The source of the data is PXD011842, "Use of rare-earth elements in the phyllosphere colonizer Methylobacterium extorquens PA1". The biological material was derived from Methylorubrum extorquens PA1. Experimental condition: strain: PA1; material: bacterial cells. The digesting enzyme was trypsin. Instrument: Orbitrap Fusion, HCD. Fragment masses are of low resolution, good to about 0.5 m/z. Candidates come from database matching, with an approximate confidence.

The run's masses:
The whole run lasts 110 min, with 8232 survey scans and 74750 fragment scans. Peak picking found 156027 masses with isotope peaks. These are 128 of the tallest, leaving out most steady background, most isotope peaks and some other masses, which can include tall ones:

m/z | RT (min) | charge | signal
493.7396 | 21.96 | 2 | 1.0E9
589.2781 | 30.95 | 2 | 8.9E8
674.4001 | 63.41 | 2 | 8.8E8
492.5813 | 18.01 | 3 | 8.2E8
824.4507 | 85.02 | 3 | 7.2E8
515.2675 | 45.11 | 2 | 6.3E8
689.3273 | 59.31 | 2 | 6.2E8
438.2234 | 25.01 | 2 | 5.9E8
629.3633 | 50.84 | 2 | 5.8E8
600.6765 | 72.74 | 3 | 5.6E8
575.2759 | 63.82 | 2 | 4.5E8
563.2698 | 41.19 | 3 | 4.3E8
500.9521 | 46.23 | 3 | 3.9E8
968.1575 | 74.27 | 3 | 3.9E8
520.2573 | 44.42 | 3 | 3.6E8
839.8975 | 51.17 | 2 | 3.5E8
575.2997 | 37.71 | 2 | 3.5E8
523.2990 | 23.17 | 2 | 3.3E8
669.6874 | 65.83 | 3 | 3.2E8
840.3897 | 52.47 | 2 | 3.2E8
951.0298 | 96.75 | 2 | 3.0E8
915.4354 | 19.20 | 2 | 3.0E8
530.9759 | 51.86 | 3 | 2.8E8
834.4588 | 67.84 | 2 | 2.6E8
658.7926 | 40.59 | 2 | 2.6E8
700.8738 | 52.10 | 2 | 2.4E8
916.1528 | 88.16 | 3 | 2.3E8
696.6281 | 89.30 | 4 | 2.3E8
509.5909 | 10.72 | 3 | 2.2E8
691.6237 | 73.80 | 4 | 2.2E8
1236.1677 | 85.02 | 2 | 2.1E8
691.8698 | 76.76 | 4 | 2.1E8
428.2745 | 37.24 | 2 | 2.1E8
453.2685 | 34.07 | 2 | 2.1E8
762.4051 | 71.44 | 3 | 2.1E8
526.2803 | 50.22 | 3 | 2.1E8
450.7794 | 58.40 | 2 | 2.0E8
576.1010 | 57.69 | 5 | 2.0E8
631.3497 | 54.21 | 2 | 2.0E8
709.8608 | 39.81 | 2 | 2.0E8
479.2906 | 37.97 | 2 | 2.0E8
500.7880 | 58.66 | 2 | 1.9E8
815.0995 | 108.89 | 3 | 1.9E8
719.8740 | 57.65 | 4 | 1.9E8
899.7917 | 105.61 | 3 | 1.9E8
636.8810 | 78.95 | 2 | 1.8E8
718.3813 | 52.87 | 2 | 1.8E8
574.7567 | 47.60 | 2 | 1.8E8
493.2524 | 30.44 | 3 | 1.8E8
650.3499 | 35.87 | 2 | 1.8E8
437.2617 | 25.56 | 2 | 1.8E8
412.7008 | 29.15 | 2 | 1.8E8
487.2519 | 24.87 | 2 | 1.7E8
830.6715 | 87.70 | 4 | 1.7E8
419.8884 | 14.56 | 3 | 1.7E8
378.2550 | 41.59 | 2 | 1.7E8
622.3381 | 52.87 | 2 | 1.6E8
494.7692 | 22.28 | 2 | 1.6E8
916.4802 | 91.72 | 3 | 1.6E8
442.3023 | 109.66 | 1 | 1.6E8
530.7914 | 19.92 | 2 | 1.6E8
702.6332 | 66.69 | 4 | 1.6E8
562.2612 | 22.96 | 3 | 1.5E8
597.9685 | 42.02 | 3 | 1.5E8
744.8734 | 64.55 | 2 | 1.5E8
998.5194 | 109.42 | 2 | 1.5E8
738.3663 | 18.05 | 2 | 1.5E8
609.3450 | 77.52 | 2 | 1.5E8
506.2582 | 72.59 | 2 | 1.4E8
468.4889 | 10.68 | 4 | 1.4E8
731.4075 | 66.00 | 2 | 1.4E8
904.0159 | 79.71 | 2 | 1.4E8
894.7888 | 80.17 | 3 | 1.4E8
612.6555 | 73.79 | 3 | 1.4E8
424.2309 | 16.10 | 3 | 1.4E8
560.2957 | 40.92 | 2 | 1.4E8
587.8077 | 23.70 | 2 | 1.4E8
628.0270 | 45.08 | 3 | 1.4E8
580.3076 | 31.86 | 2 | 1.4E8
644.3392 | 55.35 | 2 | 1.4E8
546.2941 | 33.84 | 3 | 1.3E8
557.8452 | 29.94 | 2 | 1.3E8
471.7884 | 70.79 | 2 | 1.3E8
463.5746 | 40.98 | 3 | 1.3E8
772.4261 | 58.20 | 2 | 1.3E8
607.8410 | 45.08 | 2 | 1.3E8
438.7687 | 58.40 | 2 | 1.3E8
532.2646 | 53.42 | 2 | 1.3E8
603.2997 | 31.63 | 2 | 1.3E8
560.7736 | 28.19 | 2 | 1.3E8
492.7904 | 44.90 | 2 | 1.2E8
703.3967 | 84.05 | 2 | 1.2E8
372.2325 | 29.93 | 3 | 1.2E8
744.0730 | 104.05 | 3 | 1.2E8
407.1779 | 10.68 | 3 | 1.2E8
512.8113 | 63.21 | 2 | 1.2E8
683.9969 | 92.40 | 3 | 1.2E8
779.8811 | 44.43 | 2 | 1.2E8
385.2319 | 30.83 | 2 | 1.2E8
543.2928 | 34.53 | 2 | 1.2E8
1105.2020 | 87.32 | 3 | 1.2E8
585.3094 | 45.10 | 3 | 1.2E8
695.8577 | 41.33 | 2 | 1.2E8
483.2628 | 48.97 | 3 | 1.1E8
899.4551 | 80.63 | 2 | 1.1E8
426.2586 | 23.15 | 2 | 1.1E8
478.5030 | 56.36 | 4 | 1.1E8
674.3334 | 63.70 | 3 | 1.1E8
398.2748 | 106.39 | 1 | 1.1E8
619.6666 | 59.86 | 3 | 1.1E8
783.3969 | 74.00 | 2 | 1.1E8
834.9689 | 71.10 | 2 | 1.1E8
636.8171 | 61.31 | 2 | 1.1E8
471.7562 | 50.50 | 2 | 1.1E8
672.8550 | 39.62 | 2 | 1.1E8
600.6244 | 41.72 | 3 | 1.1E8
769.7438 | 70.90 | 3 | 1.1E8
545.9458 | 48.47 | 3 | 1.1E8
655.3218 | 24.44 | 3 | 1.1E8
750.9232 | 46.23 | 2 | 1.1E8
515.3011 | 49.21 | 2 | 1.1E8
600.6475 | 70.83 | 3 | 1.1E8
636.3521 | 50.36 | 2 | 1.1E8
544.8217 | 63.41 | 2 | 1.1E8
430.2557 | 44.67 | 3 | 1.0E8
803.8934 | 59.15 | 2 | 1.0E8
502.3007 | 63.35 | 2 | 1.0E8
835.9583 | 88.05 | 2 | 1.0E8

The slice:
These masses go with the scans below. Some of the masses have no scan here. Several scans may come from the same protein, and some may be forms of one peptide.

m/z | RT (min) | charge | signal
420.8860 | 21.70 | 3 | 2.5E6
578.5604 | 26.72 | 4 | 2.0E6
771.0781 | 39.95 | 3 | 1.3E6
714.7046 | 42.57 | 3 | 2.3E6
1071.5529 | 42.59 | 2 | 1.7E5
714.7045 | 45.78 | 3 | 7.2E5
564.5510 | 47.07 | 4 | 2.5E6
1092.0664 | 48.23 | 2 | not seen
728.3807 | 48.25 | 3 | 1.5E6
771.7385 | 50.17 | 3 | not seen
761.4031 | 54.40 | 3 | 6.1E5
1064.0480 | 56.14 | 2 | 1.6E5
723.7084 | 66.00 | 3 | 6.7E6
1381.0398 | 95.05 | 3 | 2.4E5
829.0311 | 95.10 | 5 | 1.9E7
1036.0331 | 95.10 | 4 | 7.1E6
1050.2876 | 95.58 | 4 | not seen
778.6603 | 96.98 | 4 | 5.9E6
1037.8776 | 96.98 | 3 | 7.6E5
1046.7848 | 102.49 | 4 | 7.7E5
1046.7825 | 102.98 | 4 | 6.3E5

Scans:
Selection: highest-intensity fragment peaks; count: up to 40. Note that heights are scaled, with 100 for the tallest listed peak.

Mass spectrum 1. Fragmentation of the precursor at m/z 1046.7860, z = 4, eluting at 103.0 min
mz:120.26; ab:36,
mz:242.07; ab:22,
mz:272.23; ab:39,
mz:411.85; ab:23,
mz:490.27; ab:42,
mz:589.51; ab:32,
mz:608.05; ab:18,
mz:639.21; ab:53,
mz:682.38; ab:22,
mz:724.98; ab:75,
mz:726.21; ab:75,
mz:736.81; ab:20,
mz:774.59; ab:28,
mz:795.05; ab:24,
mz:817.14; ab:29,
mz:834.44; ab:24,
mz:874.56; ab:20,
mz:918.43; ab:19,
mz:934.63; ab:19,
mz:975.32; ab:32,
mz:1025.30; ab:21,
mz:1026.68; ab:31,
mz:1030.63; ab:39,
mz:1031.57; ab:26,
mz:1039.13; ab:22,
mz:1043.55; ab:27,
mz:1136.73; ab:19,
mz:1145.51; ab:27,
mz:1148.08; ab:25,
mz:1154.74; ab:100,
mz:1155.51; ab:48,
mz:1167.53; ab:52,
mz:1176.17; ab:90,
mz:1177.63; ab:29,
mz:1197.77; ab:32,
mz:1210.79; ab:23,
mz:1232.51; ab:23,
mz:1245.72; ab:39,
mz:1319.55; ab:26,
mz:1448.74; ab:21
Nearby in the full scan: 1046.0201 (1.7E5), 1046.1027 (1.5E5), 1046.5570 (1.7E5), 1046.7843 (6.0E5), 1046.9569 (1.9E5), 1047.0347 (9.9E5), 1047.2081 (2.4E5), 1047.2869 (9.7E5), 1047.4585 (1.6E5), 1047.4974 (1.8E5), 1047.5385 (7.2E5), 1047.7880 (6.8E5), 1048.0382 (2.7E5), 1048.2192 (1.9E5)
Proposed sequence: AIDAAGHPALLFVDGVSSIGSLPFK[Carbamyl]ADEWKVDC[Carbamidomethyl]AIAGSQK
P(correct): 15%
Also possible: AIDAAGHPALLFVDGVSSIGSLPFKADEWK[Carbamyl]VDC[Carbamidomethyl]AIAGSQK, 10%; something unlisted, 75%
Protein: Serine--glyoxylate aminotransferase (KEC54_10185, A0AAX3WMZ9, Methylorubrum extorquens), if the peptide is right
Annotated peaks, taking the likeliest candidate: immonium F at 120.26; a3 at 272.23; y5 at 490.27; b12^2 at 589.51; b13^2 at 639.21; b15^2 at 724.98; b16^2 at 774.59; y8 at 834.44; b19^2 at 918.43; b11 at 1030.63; b11 M+1 at 1031.57; b12 at 1177.63; y22^2 or b35^3 at 1232.51; y24^2 at 1319.55; b15 at 1448.74

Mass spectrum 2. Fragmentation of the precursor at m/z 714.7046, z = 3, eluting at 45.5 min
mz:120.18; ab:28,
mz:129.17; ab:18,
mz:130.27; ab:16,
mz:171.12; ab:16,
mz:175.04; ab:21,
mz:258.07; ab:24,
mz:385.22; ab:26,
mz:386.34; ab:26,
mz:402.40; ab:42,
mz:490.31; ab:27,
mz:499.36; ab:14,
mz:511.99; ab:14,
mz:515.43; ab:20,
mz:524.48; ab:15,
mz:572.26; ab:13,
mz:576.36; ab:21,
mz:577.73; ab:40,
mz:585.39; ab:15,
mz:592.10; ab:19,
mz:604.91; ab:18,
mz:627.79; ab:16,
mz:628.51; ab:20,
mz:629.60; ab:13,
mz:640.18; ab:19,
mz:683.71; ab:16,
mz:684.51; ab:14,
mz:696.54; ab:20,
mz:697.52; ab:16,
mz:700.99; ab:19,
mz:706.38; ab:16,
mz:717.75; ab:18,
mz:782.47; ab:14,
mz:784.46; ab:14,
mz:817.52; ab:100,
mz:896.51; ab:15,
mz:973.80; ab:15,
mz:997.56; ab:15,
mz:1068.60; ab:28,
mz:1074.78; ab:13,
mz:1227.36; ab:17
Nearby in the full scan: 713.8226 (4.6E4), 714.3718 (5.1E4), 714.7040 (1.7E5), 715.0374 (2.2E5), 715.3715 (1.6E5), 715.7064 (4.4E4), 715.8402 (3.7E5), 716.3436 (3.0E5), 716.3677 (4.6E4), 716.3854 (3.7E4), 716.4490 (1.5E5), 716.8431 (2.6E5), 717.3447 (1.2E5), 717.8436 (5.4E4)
Proposed sequence: AVM[Oxidation]VVHNETATGVTSNIGAVR
P(correct): 98%
Protein: Serine--glyoxylate aminotransferase (KEC54_10185, A0AAX3WMZ9, Methylorubrum extorquens)
Annotated peaks: b2 at 171.12; y4-NH3 at 385.22; y4 at 402.40; b9^2 or b5-NH3 at 499.36; y5 at 515.43; b11-H2O^2 or y17^3 at 576.36; b11^2 at 585.39; b12-H2O^2 at 604.91; y8 at 817.52; b8 at 896.51; b9 at 997.56; b10 at 1068.60; y11 at 1074.78

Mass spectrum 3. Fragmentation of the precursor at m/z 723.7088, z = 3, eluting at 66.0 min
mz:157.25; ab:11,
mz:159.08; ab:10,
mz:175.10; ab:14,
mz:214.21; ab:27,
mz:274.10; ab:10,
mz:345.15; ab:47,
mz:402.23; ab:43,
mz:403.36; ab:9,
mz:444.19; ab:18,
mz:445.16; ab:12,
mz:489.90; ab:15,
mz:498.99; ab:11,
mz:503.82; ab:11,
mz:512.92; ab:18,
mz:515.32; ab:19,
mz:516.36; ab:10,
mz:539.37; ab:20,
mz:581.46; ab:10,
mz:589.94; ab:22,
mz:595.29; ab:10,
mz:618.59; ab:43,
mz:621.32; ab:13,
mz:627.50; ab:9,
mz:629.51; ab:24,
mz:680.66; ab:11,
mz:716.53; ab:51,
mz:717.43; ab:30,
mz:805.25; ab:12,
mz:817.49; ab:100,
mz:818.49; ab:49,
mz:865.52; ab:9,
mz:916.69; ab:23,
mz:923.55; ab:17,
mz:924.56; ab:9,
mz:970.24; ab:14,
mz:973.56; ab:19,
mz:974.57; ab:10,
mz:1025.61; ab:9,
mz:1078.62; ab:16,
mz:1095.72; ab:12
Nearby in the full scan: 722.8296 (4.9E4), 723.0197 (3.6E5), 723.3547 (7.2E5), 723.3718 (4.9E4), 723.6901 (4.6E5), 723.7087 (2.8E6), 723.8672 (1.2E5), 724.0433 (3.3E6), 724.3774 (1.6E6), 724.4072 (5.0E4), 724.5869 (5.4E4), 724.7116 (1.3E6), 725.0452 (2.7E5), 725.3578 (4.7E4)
Against scan 2, this peptide measures about 27.01 Da heavier. The peaks in common include scan 2's y4, y5 and y8. Shifted by that mass: scan 2's b8 to 923.55, b10 to 1095.72.
Proposed sequence: [Carbamyl]-AVMVVHNETATGVTSNIGAVR
P(correct): 80%
Also possible: something unlisted, 20%
Protein: Serine--glyoxylate aminotransferase (KEC54_10185, A0AAX3WMZ9, Methylorubrum extorquens), if the peptide is right
Annotated peaks: y1 at 175.10; b2 at 214.21; y2 at 274.10; y3 or b3 at 345.15; y4 at 402.23; y4 M+1 at 403.36; b4 at 444.19; b9^2 at 512.92; y5 at 515.32; b10-H2O^2 at 539.37; b11-H2O^2 at 589.94; b12-H2O^2 at 618.59; b12^2 at 627.50; y6 at 629.51; y7 at 716.53; y7 M+1 at 717.43; y8 at 817.49; y8 M+1 at 818.49; y9 at 916.69; b8 at 923.55; b8 M+1 at 924.56; y10 at 973.56; y10 M+1 at 974.57; b10 at 1095.72

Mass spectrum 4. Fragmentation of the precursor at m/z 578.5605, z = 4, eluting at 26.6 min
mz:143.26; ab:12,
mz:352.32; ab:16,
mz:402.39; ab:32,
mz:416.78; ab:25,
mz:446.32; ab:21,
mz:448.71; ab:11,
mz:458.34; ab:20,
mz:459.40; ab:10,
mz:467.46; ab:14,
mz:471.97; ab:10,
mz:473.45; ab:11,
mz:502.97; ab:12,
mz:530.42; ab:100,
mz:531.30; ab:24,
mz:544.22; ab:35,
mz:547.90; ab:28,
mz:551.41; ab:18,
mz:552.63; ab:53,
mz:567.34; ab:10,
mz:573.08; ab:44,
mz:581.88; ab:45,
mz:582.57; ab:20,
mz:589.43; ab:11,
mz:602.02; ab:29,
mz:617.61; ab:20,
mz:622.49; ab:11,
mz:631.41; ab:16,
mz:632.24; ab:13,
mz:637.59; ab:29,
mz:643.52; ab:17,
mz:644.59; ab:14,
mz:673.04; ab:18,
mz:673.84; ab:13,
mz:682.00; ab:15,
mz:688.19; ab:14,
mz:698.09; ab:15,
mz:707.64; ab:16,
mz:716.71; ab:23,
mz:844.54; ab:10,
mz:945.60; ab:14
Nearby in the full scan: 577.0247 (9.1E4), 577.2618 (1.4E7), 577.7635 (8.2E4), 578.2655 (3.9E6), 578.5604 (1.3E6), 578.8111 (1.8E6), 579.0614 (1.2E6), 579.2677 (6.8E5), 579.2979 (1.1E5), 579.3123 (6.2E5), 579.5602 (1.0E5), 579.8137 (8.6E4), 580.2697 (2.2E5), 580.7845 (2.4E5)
Proposed sequence: [Carbamidomethyl]-AVMVVHNETATGVTSNIGAVRK
P(correct): 70%
Also possible: something unlisted, 30%
Protein: Serine--glyoxylate aminotransferase (KEC54_10185, A0AAX3WMZ9, Methylorubrum extorquens), if the peptide is right
Annotated peaks: y3 at 402.39; b4 at 458.34; y4 at 473.45; y5 at 530.42; y5 M+1 at 531.30; y11^2 at 551.41; y12^2 at 602.02; y13^2 at 637.59; y6 at 643.52; y14^2 at 688.19; y8 at 844.54; y9 at 945.60

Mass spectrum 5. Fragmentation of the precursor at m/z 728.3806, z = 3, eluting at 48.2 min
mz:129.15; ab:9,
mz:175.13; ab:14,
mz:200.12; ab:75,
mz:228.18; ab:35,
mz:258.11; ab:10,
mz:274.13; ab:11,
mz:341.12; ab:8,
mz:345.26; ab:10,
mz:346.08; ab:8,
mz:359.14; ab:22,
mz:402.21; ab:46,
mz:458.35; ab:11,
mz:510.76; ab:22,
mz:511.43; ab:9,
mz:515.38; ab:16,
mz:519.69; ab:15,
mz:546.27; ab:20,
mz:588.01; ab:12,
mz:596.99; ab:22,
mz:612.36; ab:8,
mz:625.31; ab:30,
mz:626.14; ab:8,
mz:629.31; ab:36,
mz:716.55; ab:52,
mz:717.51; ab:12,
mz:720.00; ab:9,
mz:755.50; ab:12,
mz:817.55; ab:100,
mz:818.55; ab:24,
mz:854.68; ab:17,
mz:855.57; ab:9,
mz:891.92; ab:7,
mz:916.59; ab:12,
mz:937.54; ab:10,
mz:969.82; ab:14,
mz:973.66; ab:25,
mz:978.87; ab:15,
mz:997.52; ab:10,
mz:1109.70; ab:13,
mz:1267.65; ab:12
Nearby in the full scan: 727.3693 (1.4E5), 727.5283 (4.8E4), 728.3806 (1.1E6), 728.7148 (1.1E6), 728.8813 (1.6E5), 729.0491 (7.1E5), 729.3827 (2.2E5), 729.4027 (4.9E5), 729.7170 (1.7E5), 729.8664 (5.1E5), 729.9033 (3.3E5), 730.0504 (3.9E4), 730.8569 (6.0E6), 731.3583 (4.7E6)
Compared with scan 2, the neutral mass is about 41.03 Da heavier. Shared peaks include scan 2's y4, y5 and y8. Moved by the same mass: that scan's b8 to 937.54, b10 to 1109.70.
Proposed sequence: [Carbamidomethyl]-AVMVVHNETATGVTSNIGAVR
P(correct): 65%
Also possible: something unlisted, 35%
Protein: Serine--glyoxylate aminotransferase (KEC54_10185, A0AAX3WMZ9, Methylorubrum extorquens), if the peptide is right
Annotated peaks: b1 at 129.15; y1 at 175.13; a2 at 200.12; b2 at 228.18; y5^2 at 258.11; y2 at 274.13; b3-H2O at 341.12; y3 at 345.26; b3 at 359.14; y4 at 402.21; b4 at 458.35; y5 at 515.38; b9^2 at 519.69; b10-H2O^2 at 546.27; b11-H2O^2 at 596.99; y6-NH3 at 612.36; b12-H2O^2 at 625.31; y6 at 629.31; y7 at 716.55; y7 M+1 at 717.51; y8 at 817.55; y8 M+1 at 818.55; y17-H2O^2 at 854.68; b17^2 at 891.92; y9 at 916.59; b8 at 937.54; y10 at 973.66; y19^2 at 978.87; b10 at 1109.70; b12 at 1267.65

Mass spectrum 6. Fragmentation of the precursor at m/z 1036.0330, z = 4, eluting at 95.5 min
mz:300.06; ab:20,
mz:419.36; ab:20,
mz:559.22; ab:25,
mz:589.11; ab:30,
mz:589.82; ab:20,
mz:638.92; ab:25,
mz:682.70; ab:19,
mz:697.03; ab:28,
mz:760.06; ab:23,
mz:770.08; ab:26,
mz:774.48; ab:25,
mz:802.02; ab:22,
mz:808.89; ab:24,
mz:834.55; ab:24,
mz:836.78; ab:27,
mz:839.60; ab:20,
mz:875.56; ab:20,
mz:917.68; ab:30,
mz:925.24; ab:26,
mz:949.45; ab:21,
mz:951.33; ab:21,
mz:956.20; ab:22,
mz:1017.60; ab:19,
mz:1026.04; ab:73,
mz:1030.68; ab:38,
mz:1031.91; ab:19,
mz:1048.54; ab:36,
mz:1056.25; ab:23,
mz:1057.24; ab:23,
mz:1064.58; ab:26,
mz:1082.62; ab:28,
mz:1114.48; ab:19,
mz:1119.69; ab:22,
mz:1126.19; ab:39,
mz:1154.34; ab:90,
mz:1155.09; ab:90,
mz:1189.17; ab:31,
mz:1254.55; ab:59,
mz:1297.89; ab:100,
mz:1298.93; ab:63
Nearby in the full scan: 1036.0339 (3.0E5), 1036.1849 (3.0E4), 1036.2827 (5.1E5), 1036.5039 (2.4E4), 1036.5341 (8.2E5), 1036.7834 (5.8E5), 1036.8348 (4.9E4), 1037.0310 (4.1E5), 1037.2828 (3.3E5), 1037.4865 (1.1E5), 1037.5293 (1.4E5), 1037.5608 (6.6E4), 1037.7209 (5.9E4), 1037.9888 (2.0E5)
Proposed sequence: AIDAAGHPALLFVDGVSSIGSLPFKADEWKVDC[Carbamidomethyl]AIAGSQK
P(correct): 90%
Protein: Serine--glyoxylate aminotransferase (KEC54_10185, A0AAX3WMZ9, Methylorubrum extorquens)
Annotated peaks: b3 at 300.06; y4 at 419.36; y11^2 at 589.11; b12^2 at 589.82; b13^2 at 638.92; y21^3 at 770.08; b16^2 at 774.48; y8 at 834.55; y23^3 at 836.78; y15^2 at 839.60; b10 at 917.68; y9 at 949.45; y27^3 at 956.20; b11 at 1030.68; y10 at 1048.54; y21^2 at 1154.34; y23^2 at 1254.55; y24^2 at 1297.89

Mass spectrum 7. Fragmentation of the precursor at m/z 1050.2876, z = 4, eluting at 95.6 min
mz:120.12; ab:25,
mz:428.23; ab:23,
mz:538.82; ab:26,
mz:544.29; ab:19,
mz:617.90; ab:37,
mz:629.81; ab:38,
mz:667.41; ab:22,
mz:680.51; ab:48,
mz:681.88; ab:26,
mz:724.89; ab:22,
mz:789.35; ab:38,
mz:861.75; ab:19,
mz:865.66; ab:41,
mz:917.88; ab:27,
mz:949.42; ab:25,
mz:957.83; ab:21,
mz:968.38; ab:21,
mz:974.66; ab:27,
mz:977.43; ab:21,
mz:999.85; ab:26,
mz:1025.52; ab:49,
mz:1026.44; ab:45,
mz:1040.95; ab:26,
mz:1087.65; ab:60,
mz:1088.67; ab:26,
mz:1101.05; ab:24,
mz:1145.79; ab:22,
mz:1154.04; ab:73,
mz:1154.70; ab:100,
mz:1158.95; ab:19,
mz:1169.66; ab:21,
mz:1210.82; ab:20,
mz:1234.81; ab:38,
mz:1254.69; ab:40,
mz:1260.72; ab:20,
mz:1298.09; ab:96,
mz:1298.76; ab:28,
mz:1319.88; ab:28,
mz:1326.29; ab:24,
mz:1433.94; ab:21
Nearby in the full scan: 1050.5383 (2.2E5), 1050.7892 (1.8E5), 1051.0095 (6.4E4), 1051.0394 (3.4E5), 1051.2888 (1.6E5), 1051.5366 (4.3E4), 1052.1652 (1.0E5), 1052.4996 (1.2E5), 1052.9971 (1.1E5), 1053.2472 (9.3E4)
Proposed sequence: none found

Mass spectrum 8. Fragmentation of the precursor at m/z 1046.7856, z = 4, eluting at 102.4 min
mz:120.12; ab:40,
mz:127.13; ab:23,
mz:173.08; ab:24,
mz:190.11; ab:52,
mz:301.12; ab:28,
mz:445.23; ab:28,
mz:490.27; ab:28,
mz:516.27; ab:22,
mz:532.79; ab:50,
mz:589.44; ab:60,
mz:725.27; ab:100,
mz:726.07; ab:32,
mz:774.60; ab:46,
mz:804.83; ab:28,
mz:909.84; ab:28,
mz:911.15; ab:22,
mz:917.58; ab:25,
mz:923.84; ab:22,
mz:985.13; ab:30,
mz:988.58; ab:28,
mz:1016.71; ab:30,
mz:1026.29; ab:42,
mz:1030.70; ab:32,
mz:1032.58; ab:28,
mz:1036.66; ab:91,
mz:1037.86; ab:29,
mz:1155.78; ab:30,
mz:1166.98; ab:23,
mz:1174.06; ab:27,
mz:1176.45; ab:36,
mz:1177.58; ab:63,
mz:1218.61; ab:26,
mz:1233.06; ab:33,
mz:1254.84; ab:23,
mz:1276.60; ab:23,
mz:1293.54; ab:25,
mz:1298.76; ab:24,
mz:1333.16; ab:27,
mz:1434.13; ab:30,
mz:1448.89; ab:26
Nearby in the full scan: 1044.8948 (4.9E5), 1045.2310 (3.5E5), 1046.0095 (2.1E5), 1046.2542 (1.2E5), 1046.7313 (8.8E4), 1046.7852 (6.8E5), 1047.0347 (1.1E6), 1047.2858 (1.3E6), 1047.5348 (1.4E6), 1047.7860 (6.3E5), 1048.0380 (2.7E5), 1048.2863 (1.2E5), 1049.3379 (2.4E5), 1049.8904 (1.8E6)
Proposed sequence: AIDAAGHPALLFVDGVSSIGSLPFK[Carbamyl]ADEWKVDC[Carbamidomethyl]AIAGSQK
P(correct): 20%
Also possible: AIDAAGHPALLFVDGVSSIGSLPFKADEWK[Carbamyl]VDC[Carbamidomethyl]AIAGSQK, 5%; AIDAAGHPALLFVDGVSSIGSLPFKADEWKVDC[Carbamidomethyl]AIAGSQK[Carbamyl], 5%; something unlisted, 70%
Protein: Serine--glyoxylate aminotransferase (KEC54_10185, A0AAX3WMZ9, Methylorubrum extorquens), if the peptide is right
Annotated peaks, taking the likeliest candidate: immonium F at 120.12; y5 at 490.27; b12^2 at 589.44; b15^2 at 725.27; b16^2 at 774.60; b10 at 917.58; b11 at 1030.70; y21-H2O^2 or y21-NH3^2 at 1166.98; y11 at 1176.45; b12 at 1177.58; b13 at 1276.60; b15 at 1448.89

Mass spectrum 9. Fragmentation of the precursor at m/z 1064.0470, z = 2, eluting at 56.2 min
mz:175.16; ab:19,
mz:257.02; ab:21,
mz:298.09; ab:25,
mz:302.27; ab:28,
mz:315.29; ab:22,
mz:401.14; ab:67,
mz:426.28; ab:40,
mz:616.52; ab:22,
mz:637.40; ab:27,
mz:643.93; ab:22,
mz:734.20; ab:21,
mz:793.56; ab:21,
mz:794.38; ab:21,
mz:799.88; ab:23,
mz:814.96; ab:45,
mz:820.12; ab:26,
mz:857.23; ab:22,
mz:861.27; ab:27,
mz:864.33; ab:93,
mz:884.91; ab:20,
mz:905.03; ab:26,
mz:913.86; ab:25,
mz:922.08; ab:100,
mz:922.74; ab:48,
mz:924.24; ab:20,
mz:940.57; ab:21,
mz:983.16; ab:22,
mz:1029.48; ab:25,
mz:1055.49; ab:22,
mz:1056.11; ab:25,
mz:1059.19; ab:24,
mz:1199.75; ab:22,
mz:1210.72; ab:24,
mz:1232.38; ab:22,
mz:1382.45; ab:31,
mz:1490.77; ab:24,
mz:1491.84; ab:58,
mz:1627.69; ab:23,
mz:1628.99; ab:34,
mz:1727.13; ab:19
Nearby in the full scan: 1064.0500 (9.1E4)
Proposed sequence: AVMVVHN[Deamidated]ETATGVTSNIGAVR
P(correct): 40%
Also possible: AVMVVHNETATGVTSN[Deamidated]IGAVR, 25%; something unlisted, 35%
Protein: Serine--glyoxylate aminotransferase (KEC54_10185, A0AAX3WMZ9, Methylorubrum extorquens), if the peptide is right
Annotated peaks, taking the likeliest candidate: y1 at 175.16; b3 at 302.27; b4 at 401.14; b6 at 637.40; b7-H2O at 734.20; b8-NH3 or y17^2 at 864.33; y18^2 at 913.86; y15 at 1490.77; y16 at 1627.69; y17 at 1727.13

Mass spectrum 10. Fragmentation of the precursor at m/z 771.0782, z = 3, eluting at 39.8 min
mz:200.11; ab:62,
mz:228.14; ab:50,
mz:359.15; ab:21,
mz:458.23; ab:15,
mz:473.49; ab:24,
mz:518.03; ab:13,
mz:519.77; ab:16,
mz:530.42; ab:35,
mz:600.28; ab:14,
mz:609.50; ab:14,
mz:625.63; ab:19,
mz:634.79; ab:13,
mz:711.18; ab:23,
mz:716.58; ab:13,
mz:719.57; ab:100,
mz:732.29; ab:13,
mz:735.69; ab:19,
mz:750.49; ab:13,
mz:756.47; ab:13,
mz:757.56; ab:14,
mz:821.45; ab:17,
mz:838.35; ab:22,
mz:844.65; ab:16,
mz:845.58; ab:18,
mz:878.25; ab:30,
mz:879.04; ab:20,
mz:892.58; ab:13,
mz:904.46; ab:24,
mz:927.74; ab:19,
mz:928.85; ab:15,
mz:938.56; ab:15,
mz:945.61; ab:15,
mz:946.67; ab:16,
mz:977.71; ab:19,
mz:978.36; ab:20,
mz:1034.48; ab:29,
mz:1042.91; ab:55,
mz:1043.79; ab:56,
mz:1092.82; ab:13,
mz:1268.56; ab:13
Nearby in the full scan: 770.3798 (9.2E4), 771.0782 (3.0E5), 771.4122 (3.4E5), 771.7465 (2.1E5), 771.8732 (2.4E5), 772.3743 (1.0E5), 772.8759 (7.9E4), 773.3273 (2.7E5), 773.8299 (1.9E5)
Proposed sequence: [Carbamidomethyl]-AVMVVHNETATGVTSNIGAVRK
P(correct): 70%
Also possible: something unlisted, 30%
Protein: Serine--glyoxylate aminotransferase (KEC54_10185, A0AAX3WMZ9, Methylorubrum extorquens), if the peptide is right
Annotated peaks: a2 at 200.11; b2 at 228.14; b3 at 359.15; b4 at 458.23; y4 or y9^2 at 473.49; b9^2 at 519.77; y5 at 530.42; b12-H2O^2 or y6-H2O at 625.63; b12^2 at 634.79; y7 at 757.56; y8 at 844.65; y17^2 at 878.25; y18^2 at 927.74; y9 at 945.61; b19-H2O^2 at 946.67; y20^2 at 1042.91

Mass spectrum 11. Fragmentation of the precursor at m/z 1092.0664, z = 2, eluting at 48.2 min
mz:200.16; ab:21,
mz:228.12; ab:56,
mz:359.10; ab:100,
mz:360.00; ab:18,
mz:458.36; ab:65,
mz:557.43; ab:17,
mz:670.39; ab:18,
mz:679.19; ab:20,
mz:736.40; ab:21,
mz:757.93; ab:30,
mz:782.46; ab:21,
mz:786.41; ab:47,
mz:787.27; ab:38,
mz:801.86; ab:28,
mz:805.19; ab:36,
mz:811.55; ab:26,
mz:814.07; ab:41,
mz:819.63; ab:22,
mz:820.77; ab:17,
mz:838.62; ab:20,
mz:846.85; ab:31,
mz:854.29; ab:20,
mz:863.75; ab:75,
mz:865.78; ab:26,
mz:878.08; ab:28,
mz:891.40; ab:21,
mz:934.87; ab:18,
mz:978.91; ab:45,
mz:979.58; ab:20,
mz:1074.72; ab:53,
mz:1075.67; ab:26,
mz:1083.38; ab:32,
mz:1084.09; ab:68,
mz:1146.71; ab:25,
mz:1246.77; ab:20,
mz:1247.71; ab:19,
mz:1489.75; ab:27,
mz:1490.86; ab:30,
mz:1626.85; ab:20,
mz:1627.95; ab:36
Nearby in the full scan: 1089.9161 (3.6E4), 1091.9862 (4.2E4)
Proposed sequence: [Carbamidomethyl]-AVMVVHNETATGVTSNIGAVR
P(correct): 35%
Also possible: something unlisted, 65%
Protein: Serine--glyoxylate aminotransferase (KEC54_10185, A0AAX3WMZ9, Methylorubrum extorquens), if the peptide is right
Annotated peaks: a2 at 200.16; b2 at 228.12; b3 at 359.10; b3 M+1 at 360.00; b4 at 458.36; b5 at 557.43; y15-H2O^2 at 736.40; y16^2 at 814.07; y17^2 at 863.75; b17^2 at 891.40; y19^2 at 978.91; y11 at 1074.72; y11 M+1 at 1075.67; prec-H2O^2 at 1083.38; y13 at 1246.77; y13 M+1 at 1247.71; y15 at 1489.75; y15 M+1 at 1490.86; y16 at 1626.85

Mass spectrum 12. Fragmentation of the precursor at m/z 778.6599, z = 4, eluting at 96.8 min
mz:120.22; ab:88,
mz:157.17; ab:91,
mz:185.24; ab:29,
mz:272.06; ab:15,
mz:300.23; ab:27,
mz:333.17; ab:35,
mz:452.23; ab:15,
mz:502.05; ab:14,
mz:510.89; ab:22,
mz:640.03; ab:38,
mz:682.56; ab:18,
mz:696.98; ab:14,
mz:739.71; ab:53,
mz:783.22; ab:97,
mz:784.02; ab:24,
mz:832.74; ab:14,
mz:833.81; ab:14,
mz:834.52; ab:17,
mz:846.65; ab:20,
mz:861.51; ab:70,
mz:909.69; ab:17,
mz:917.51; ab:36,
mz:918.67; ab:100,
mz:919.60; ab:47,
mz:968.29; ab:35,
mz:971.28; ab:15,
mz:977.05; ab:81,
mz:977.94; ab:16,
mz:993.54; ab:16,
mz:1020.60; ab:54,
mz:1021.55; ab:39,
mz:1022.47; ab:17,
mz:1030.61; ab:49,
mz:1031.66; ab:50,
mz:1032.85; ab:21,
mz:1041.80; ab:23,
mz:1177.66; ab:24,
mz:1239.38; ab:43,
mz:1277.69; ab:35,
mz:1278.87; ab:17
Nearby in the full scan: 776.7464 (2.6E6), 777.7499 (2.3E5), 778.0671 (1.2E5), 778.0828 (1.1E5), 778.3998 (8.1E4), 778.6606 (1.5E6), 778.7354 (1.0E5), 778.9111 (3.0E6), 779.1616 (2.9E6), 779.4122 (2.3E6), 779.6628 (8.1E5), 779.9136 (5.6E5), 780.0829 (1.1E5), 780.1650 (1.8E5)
Against scan 6, the neutral mass is about 1029.49 Da lighter. Shared peaks include that scan's b3, b10 and b11. Moved by the same mass, divided by the ion's charge: scan 6's y23^2 to 739.71 (y13^2 here), y24^2 to 783.22 (y14^2 here).
Proposed sequence: AIDAAGHPALLFVDGVSSIGSLPFKADEWK
P(correct): 90%
Protein: Serine--glyoxylate aminotransferase (KEC54_10185, A0AAX3WMZ9, Methylorubrum extorquens)
Annotated peaks: immonium F at 120.22; a2 at 157.17; b2 at 185.24; b3 at 300.23; y2 at 333.17; y8^2 at 510.89; y13^2 at 739.71; y14^2 at 783.22; y15^2 at 832.74; b10 at 917.51; y17^2 at 918.67; y18^2 at 968.29; y8 at 1020.60; y8 M+1 at 1021.55; b11 at 1030.61; y19^2 at 1041.80; b12 at 1177.66; y11 at 1277.69; y11 M+1 at 1278.87

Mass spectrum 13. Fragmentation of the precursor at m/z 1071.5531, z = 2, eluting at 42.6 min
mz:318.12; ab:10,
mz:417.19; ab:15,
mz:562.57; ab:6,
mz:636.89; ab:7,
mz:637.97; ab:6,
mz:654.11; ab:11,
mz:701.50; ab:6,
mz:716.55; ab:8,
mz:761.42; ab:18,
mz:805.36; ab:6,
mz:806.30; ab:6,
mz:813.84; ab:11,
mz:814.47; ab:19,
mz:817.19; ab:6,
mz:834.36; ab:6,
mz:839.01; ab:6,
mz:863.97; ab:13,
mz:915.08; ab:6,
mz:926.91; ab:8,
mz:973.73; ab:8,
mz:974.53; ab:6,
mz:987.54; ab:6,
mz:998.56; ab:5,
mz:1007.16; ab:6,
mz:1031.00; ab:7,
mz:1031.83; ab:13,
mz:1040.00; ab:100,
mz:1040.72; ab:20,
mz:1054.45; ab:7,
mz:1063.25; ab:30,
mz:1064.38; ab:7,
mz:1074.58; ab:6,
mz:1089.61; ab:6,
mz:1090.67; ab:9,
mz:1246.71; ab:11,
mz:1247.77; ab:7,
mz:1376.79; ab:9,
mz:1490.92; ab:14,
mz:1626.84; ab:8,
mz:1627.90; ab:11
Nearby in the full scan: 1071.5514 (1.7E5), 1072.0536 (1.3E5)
Proposed sequence: AVM[Oxidation]VVHNETATGVTSNIGAVR
P(correct): 90%
Protein: Serine--glyoxylate aminotransferase (KEC54_10185, A0AAX3WMZ9, Methylorubrum extorquens)
Annotated peaks: b3 at 318.12; b4 at 417.19; y7 at 716.55; y16^2 at 813.84; y10 at 973.73; y10 M+1 at 974.53; y11 at 1074.58; y13 at 1246.71; y13 M+1 at 1247.77; y16 at 1626.84; b16 at 1627.90

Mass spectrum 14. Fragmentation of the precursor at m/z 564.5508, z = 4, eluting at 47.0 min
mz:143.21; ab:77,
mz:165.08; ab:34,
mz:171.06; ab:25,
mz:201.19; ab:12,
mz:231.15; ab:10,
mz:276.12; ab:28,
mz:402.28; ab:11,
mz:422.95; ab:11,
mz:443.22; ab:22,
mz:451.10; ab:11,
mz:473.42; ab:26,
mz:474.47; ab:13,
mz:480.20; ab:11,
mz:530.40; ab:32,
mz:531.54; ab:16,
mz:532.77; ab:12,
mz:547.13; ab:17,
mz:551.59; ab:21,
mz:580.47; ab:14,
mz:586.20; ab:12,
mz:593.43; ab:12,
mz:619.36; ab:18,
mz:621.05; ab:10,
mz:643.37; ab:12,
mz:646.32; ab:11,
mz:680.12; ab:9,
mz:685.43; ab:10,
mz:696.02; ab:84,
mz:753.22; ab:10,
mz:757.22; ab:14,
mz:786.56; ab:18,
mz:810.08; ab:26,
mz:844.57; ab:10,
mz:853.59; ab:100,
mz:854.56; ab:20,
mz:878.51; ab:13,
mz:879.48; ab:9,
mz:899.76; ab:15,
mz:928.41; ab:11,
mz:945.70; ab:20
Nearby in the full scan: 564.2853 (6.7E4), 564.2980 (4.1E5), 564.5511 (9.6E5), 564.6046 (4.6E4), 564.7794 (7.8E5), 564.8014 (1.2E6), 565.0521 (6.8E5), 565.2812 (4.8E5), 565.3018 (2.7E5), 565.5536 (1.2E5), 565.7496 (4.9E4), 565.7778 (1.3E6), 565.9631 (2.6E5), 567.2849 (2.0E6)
Proposed sequence: AVMVVHN[Deamidated]ETATGVTSNIGAVRK
P(correct): 85%
Also possible: something unlisted, 15%
Protein: Serine--glyoxylate aminotransferase (KEC54_10185, A0AAX3WMZ9, Methylorubrum extorquens)
Annotated peaks: a2 at 143.21; b2 at 171.06; y3 at 402.28; y8^2 at 422.95; y4 at 473.42; y5 at 530.40; y11^2 at 551.59; y17^3 at 586.20; b6-H2O or y18^3 at 619.36; y6 at 643.37; y20^3 at 696.02; y16^2 at 810.08; y8 at 844.57; y17^2 at 878.51; y9 at 945.70

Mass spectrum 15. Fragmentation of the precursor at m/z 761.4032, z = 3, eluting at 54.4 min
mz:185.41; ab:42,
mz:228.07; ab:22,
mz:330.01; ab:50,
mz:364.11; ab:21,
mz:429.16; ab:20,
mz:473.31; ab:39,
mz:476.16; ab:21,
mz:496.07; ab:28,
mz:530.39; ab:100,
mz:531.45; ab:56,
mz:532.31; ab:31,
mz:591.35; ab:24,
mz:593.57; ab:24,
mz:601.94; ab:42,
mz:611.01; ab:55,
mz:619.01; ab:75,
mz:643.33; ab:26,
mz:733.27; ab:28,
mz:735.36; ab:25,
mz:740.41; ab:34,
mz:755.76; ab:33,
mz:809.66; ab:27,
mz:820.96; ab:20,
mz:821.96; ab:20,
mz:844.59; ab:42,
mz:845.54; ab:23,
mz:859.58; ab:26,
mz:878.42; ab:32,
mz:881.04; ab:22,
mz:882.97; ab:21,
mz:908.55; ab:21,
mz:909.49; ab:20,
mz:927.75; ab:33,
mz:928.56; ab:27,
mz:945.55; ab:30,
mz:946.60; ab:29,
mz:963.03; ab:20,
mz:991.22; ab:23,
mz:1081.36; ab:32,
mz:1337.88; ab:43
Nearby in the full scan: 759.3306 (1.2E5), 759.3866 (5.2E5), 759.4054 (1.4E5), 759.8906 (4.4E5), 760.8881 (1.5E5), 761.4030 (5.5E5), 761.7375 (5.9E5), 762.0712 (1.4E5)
Relative to scan 14, the neutral mass is about 27.01 Da heavier. Shared peaks include that scan's y4, y5, y6, y8, y9, y16^2 and y17^2.
Proposed sequence: [Formyl]-AVMVVHNETATGVTSNIGAVRK
P(correct): 80%
Also possible: something unlisted, 20%
Protein: Serine--glyoxylate aminotransferase (KEC54_10185, A0AAX3WMZ9, Methylorubrum extorquens), if the peptide is right
Annotated peaks: b3 at 330.01; b4 at 429.16; y4 at 473.31; y5 at 530.39; b11^2 at 591.35; y12^2 at 601.94; b12-H2O^2 at 611.01; y18^3 at 619.01; y6 at 643.33; prec-H2O^3 at 755.76; y16^2 at 809.66; y8 at 844.59; y8 M+1 at 845.54; y17^2 at 878.42; b8 at 908.55; y18^2 at 927.75; y9 at 945.55; b13 at 1337.88

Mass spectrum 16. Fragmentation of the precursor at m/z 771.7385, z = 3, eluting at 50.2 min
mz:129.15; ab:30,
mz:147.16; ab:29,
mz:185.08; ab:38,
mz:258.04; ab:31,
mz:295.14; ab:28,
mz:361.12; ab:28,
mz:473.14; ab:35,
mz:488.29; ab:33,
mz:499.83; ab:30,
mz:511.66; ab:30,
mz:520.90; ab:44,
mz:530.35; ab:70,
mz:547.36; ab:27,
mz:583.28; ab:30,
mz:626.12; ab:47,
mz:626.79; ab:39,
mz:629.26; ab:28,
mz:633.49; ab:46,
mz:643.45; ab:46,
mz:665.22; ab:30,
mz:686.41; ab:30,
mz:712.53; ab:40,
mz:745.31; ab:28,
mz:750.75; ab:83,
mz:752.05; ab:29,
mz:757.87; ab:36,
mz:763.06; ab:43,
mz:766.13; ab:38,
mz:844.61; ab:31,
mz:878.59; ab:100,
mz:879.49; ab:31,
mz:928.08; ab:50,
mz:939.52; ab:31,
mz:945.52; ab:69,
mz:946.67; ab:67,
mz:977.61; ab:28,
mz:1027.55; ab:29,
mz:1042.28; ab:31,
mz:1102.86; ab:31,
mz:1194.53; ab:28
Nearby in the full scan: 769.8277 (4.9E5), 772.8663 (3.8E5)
Against scan 14, this peptide measures about 58.02 Da heavier. Recurring here: scan 14's y4, y5, y6, y8 and y9.
Proposed sequence: [Carbamyl]-AVM[Oxidation]VVHNETATGVTSNIGAVRK
P(correct): 70%
Also possible: something unlisted, 30%
Protein: Serine--glyoxylate aminotransferase (KEC54_10185, A0AAX3WMZ9, Methylorubrum extorquens), if the peptide is right
Annotated peaks: y1-H2O at 129.15; y1 at 147.16; b3 at 361.12; y4 at 473.14; b9^2 at 520.90; y5 at 530.35; b10-H2O^2 at 547.36; y6 at 643.45; prec-H2O^3 at 766.13; y8 at 844.61; b8 at 939.52; y9 at 945.52; y10-NH3 at 1027.55; b11-H2O at 1194.53

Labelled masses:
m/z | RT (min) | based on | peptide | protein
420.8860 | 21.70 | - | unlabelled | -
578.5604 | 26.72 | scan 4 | [Carbamidomethyl]-AVMVVHNETATGVTSNIGAVRK (uncertain) | Serine--glyoxylate aminotransferase (A0AAX3WMZ9), if the peptide is right
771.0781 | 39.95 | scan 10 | [Carbamidomethyl]-AVMVVHNETATGVTSNIGAVRK (uncertain) | Serine--glyoxylate aminotransferase (A0AAX3WMZ9), if the peptide is right
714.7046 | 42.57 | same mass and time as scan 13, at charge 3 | AVM[Oxidation]VVHNETATGVTSNIGAVR | Serine--glyoxylate aminotransferase (A0AAX3WMZ9)
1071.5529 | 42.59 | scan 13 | AVM[Oxidation]VVHNETATGVTSNIGAVR | Serine--glyoxylate aminotransferase (A0AAX3WMZ9)
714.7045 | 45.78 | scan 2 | AVM[Oxidation]VVHNETATGVTSNIGAVR | Serine--glyoxylate aminotransferase (A0AAX3WMZ9)
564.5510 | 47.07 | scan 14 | AVMVVHN[Deamidated]ETATGVTSNIGAVRK | Serine--glyoxylate aminotransferase (A0AAX3WMZ9)
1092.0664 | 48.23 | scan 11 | [Carbamidomethyl]-AVMVVHNETATGVTSNIGAVR (only a guess) | Serine--glyoxylate aminotransferase (A0AAX3WMZ9), if the peptide is right
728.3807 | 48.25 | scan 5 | [Carbamidomethyl]-AVMVVHNETATGVTSNIGAVR (uncertain) | Serine--glyoxylate aminotransferase (A0AAX3WMZ9), if the peptide is right
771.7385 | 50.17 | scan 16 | [Carbamyl]-AVM[Oxidation]VVHNETATGVTSNIGAVRK (uncertain) | Serine--glyoxylate aminotransferase (A0AAX3WMZ9), if the peptide is right
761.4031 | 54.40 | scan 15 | [Formyl]-AVMVVHNETATGVTSNIGAVRK (uncertain) | Serine--glyoxylate aminotransferase (A0AAX3WMZ9), if the peptide is right
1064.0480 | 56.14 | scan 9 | AVMVVHN[Deamidated]ETATGVTSNIGAVR (only a guess) | Serine--glyoxylate aminotransferase (A0AAX3WMZ9), if the peptide is right
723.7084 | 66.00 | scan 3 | [Carbamyl]-AVMVVHNETATGVTSNIGAVR (uncertain) | Serine--glyoxylate aminotransferase (A0AAX3WMZ9), if the peptide is right
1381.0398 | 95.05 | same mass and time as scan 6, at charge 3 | AIDAAGHPALLFVDGVSSIGSLPFKADEWKVDC[Carbamidomethyl]AIAGSQK | Serine--glyoxylate aminotransferase (A0AAX3WMZ9)
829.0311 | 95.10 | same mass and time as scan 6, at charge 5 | AIDAAGHPALLFVDGVSSIGSLPFKADEWKVDC[Carbamidomethyl]AIAGSQK | Serine--glyoxylate aminotransferase (A0AAX3WMZ9)
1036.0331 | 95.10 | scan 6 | AIDAAGHPALLFVDGVSSIGSLPFKADEWKVDC[Carbamidomethyl]AIAGSQK | Serine--glyoxylate aminotransferase (A0AAX3WMZ9)
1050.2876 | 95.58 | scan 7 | unlabelled | -
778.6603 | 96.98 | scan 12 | AIDAAGHPALLFVDGVSSIGSLPFKADEWK | Serine--glyoxylate aminotransferase (A0AAX3WMZ9)
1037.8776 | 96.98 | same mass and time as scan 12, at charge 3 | AIDAAGHPALLFVDGVSSIGSLPFKADEWK | Serine--glyoxylate aminotransferase (A0AAX3WMZ9)
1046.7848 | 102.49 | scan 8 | AIDAAGHPALLFVDGVSSIGSLPFK[Carbamyl]ADEWKVDC[Carbamidomethyl]AIAGSQK (only a guess) | Serine--glyoxylate aminotransferase (A0AAX3WMZ9), if the peptide is right
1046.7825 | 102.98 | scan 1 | AIDAAGHPALLFVDGVSSIGSLPFK[Carbamyl]ADEWKVDC[Carbamidomethyl]AIAGSQK (only a guess) | Serine--glyoxylate aminotransferase (A0AAX3WMZ9), if the peptide is right

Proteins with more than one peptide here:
- Scans 2, 6, 12, 13 and 14: 4 peptides of Serine--glyoxylate aminotransferase (KEC54_10185, A0AAX3WMZ9, Methylorubrum extorquens). These scans cover residues 140-201 of its 402 residues. Scans 1, 3, 4, 5, 8, 9, 10, 11, 15 and 16 may belong here too.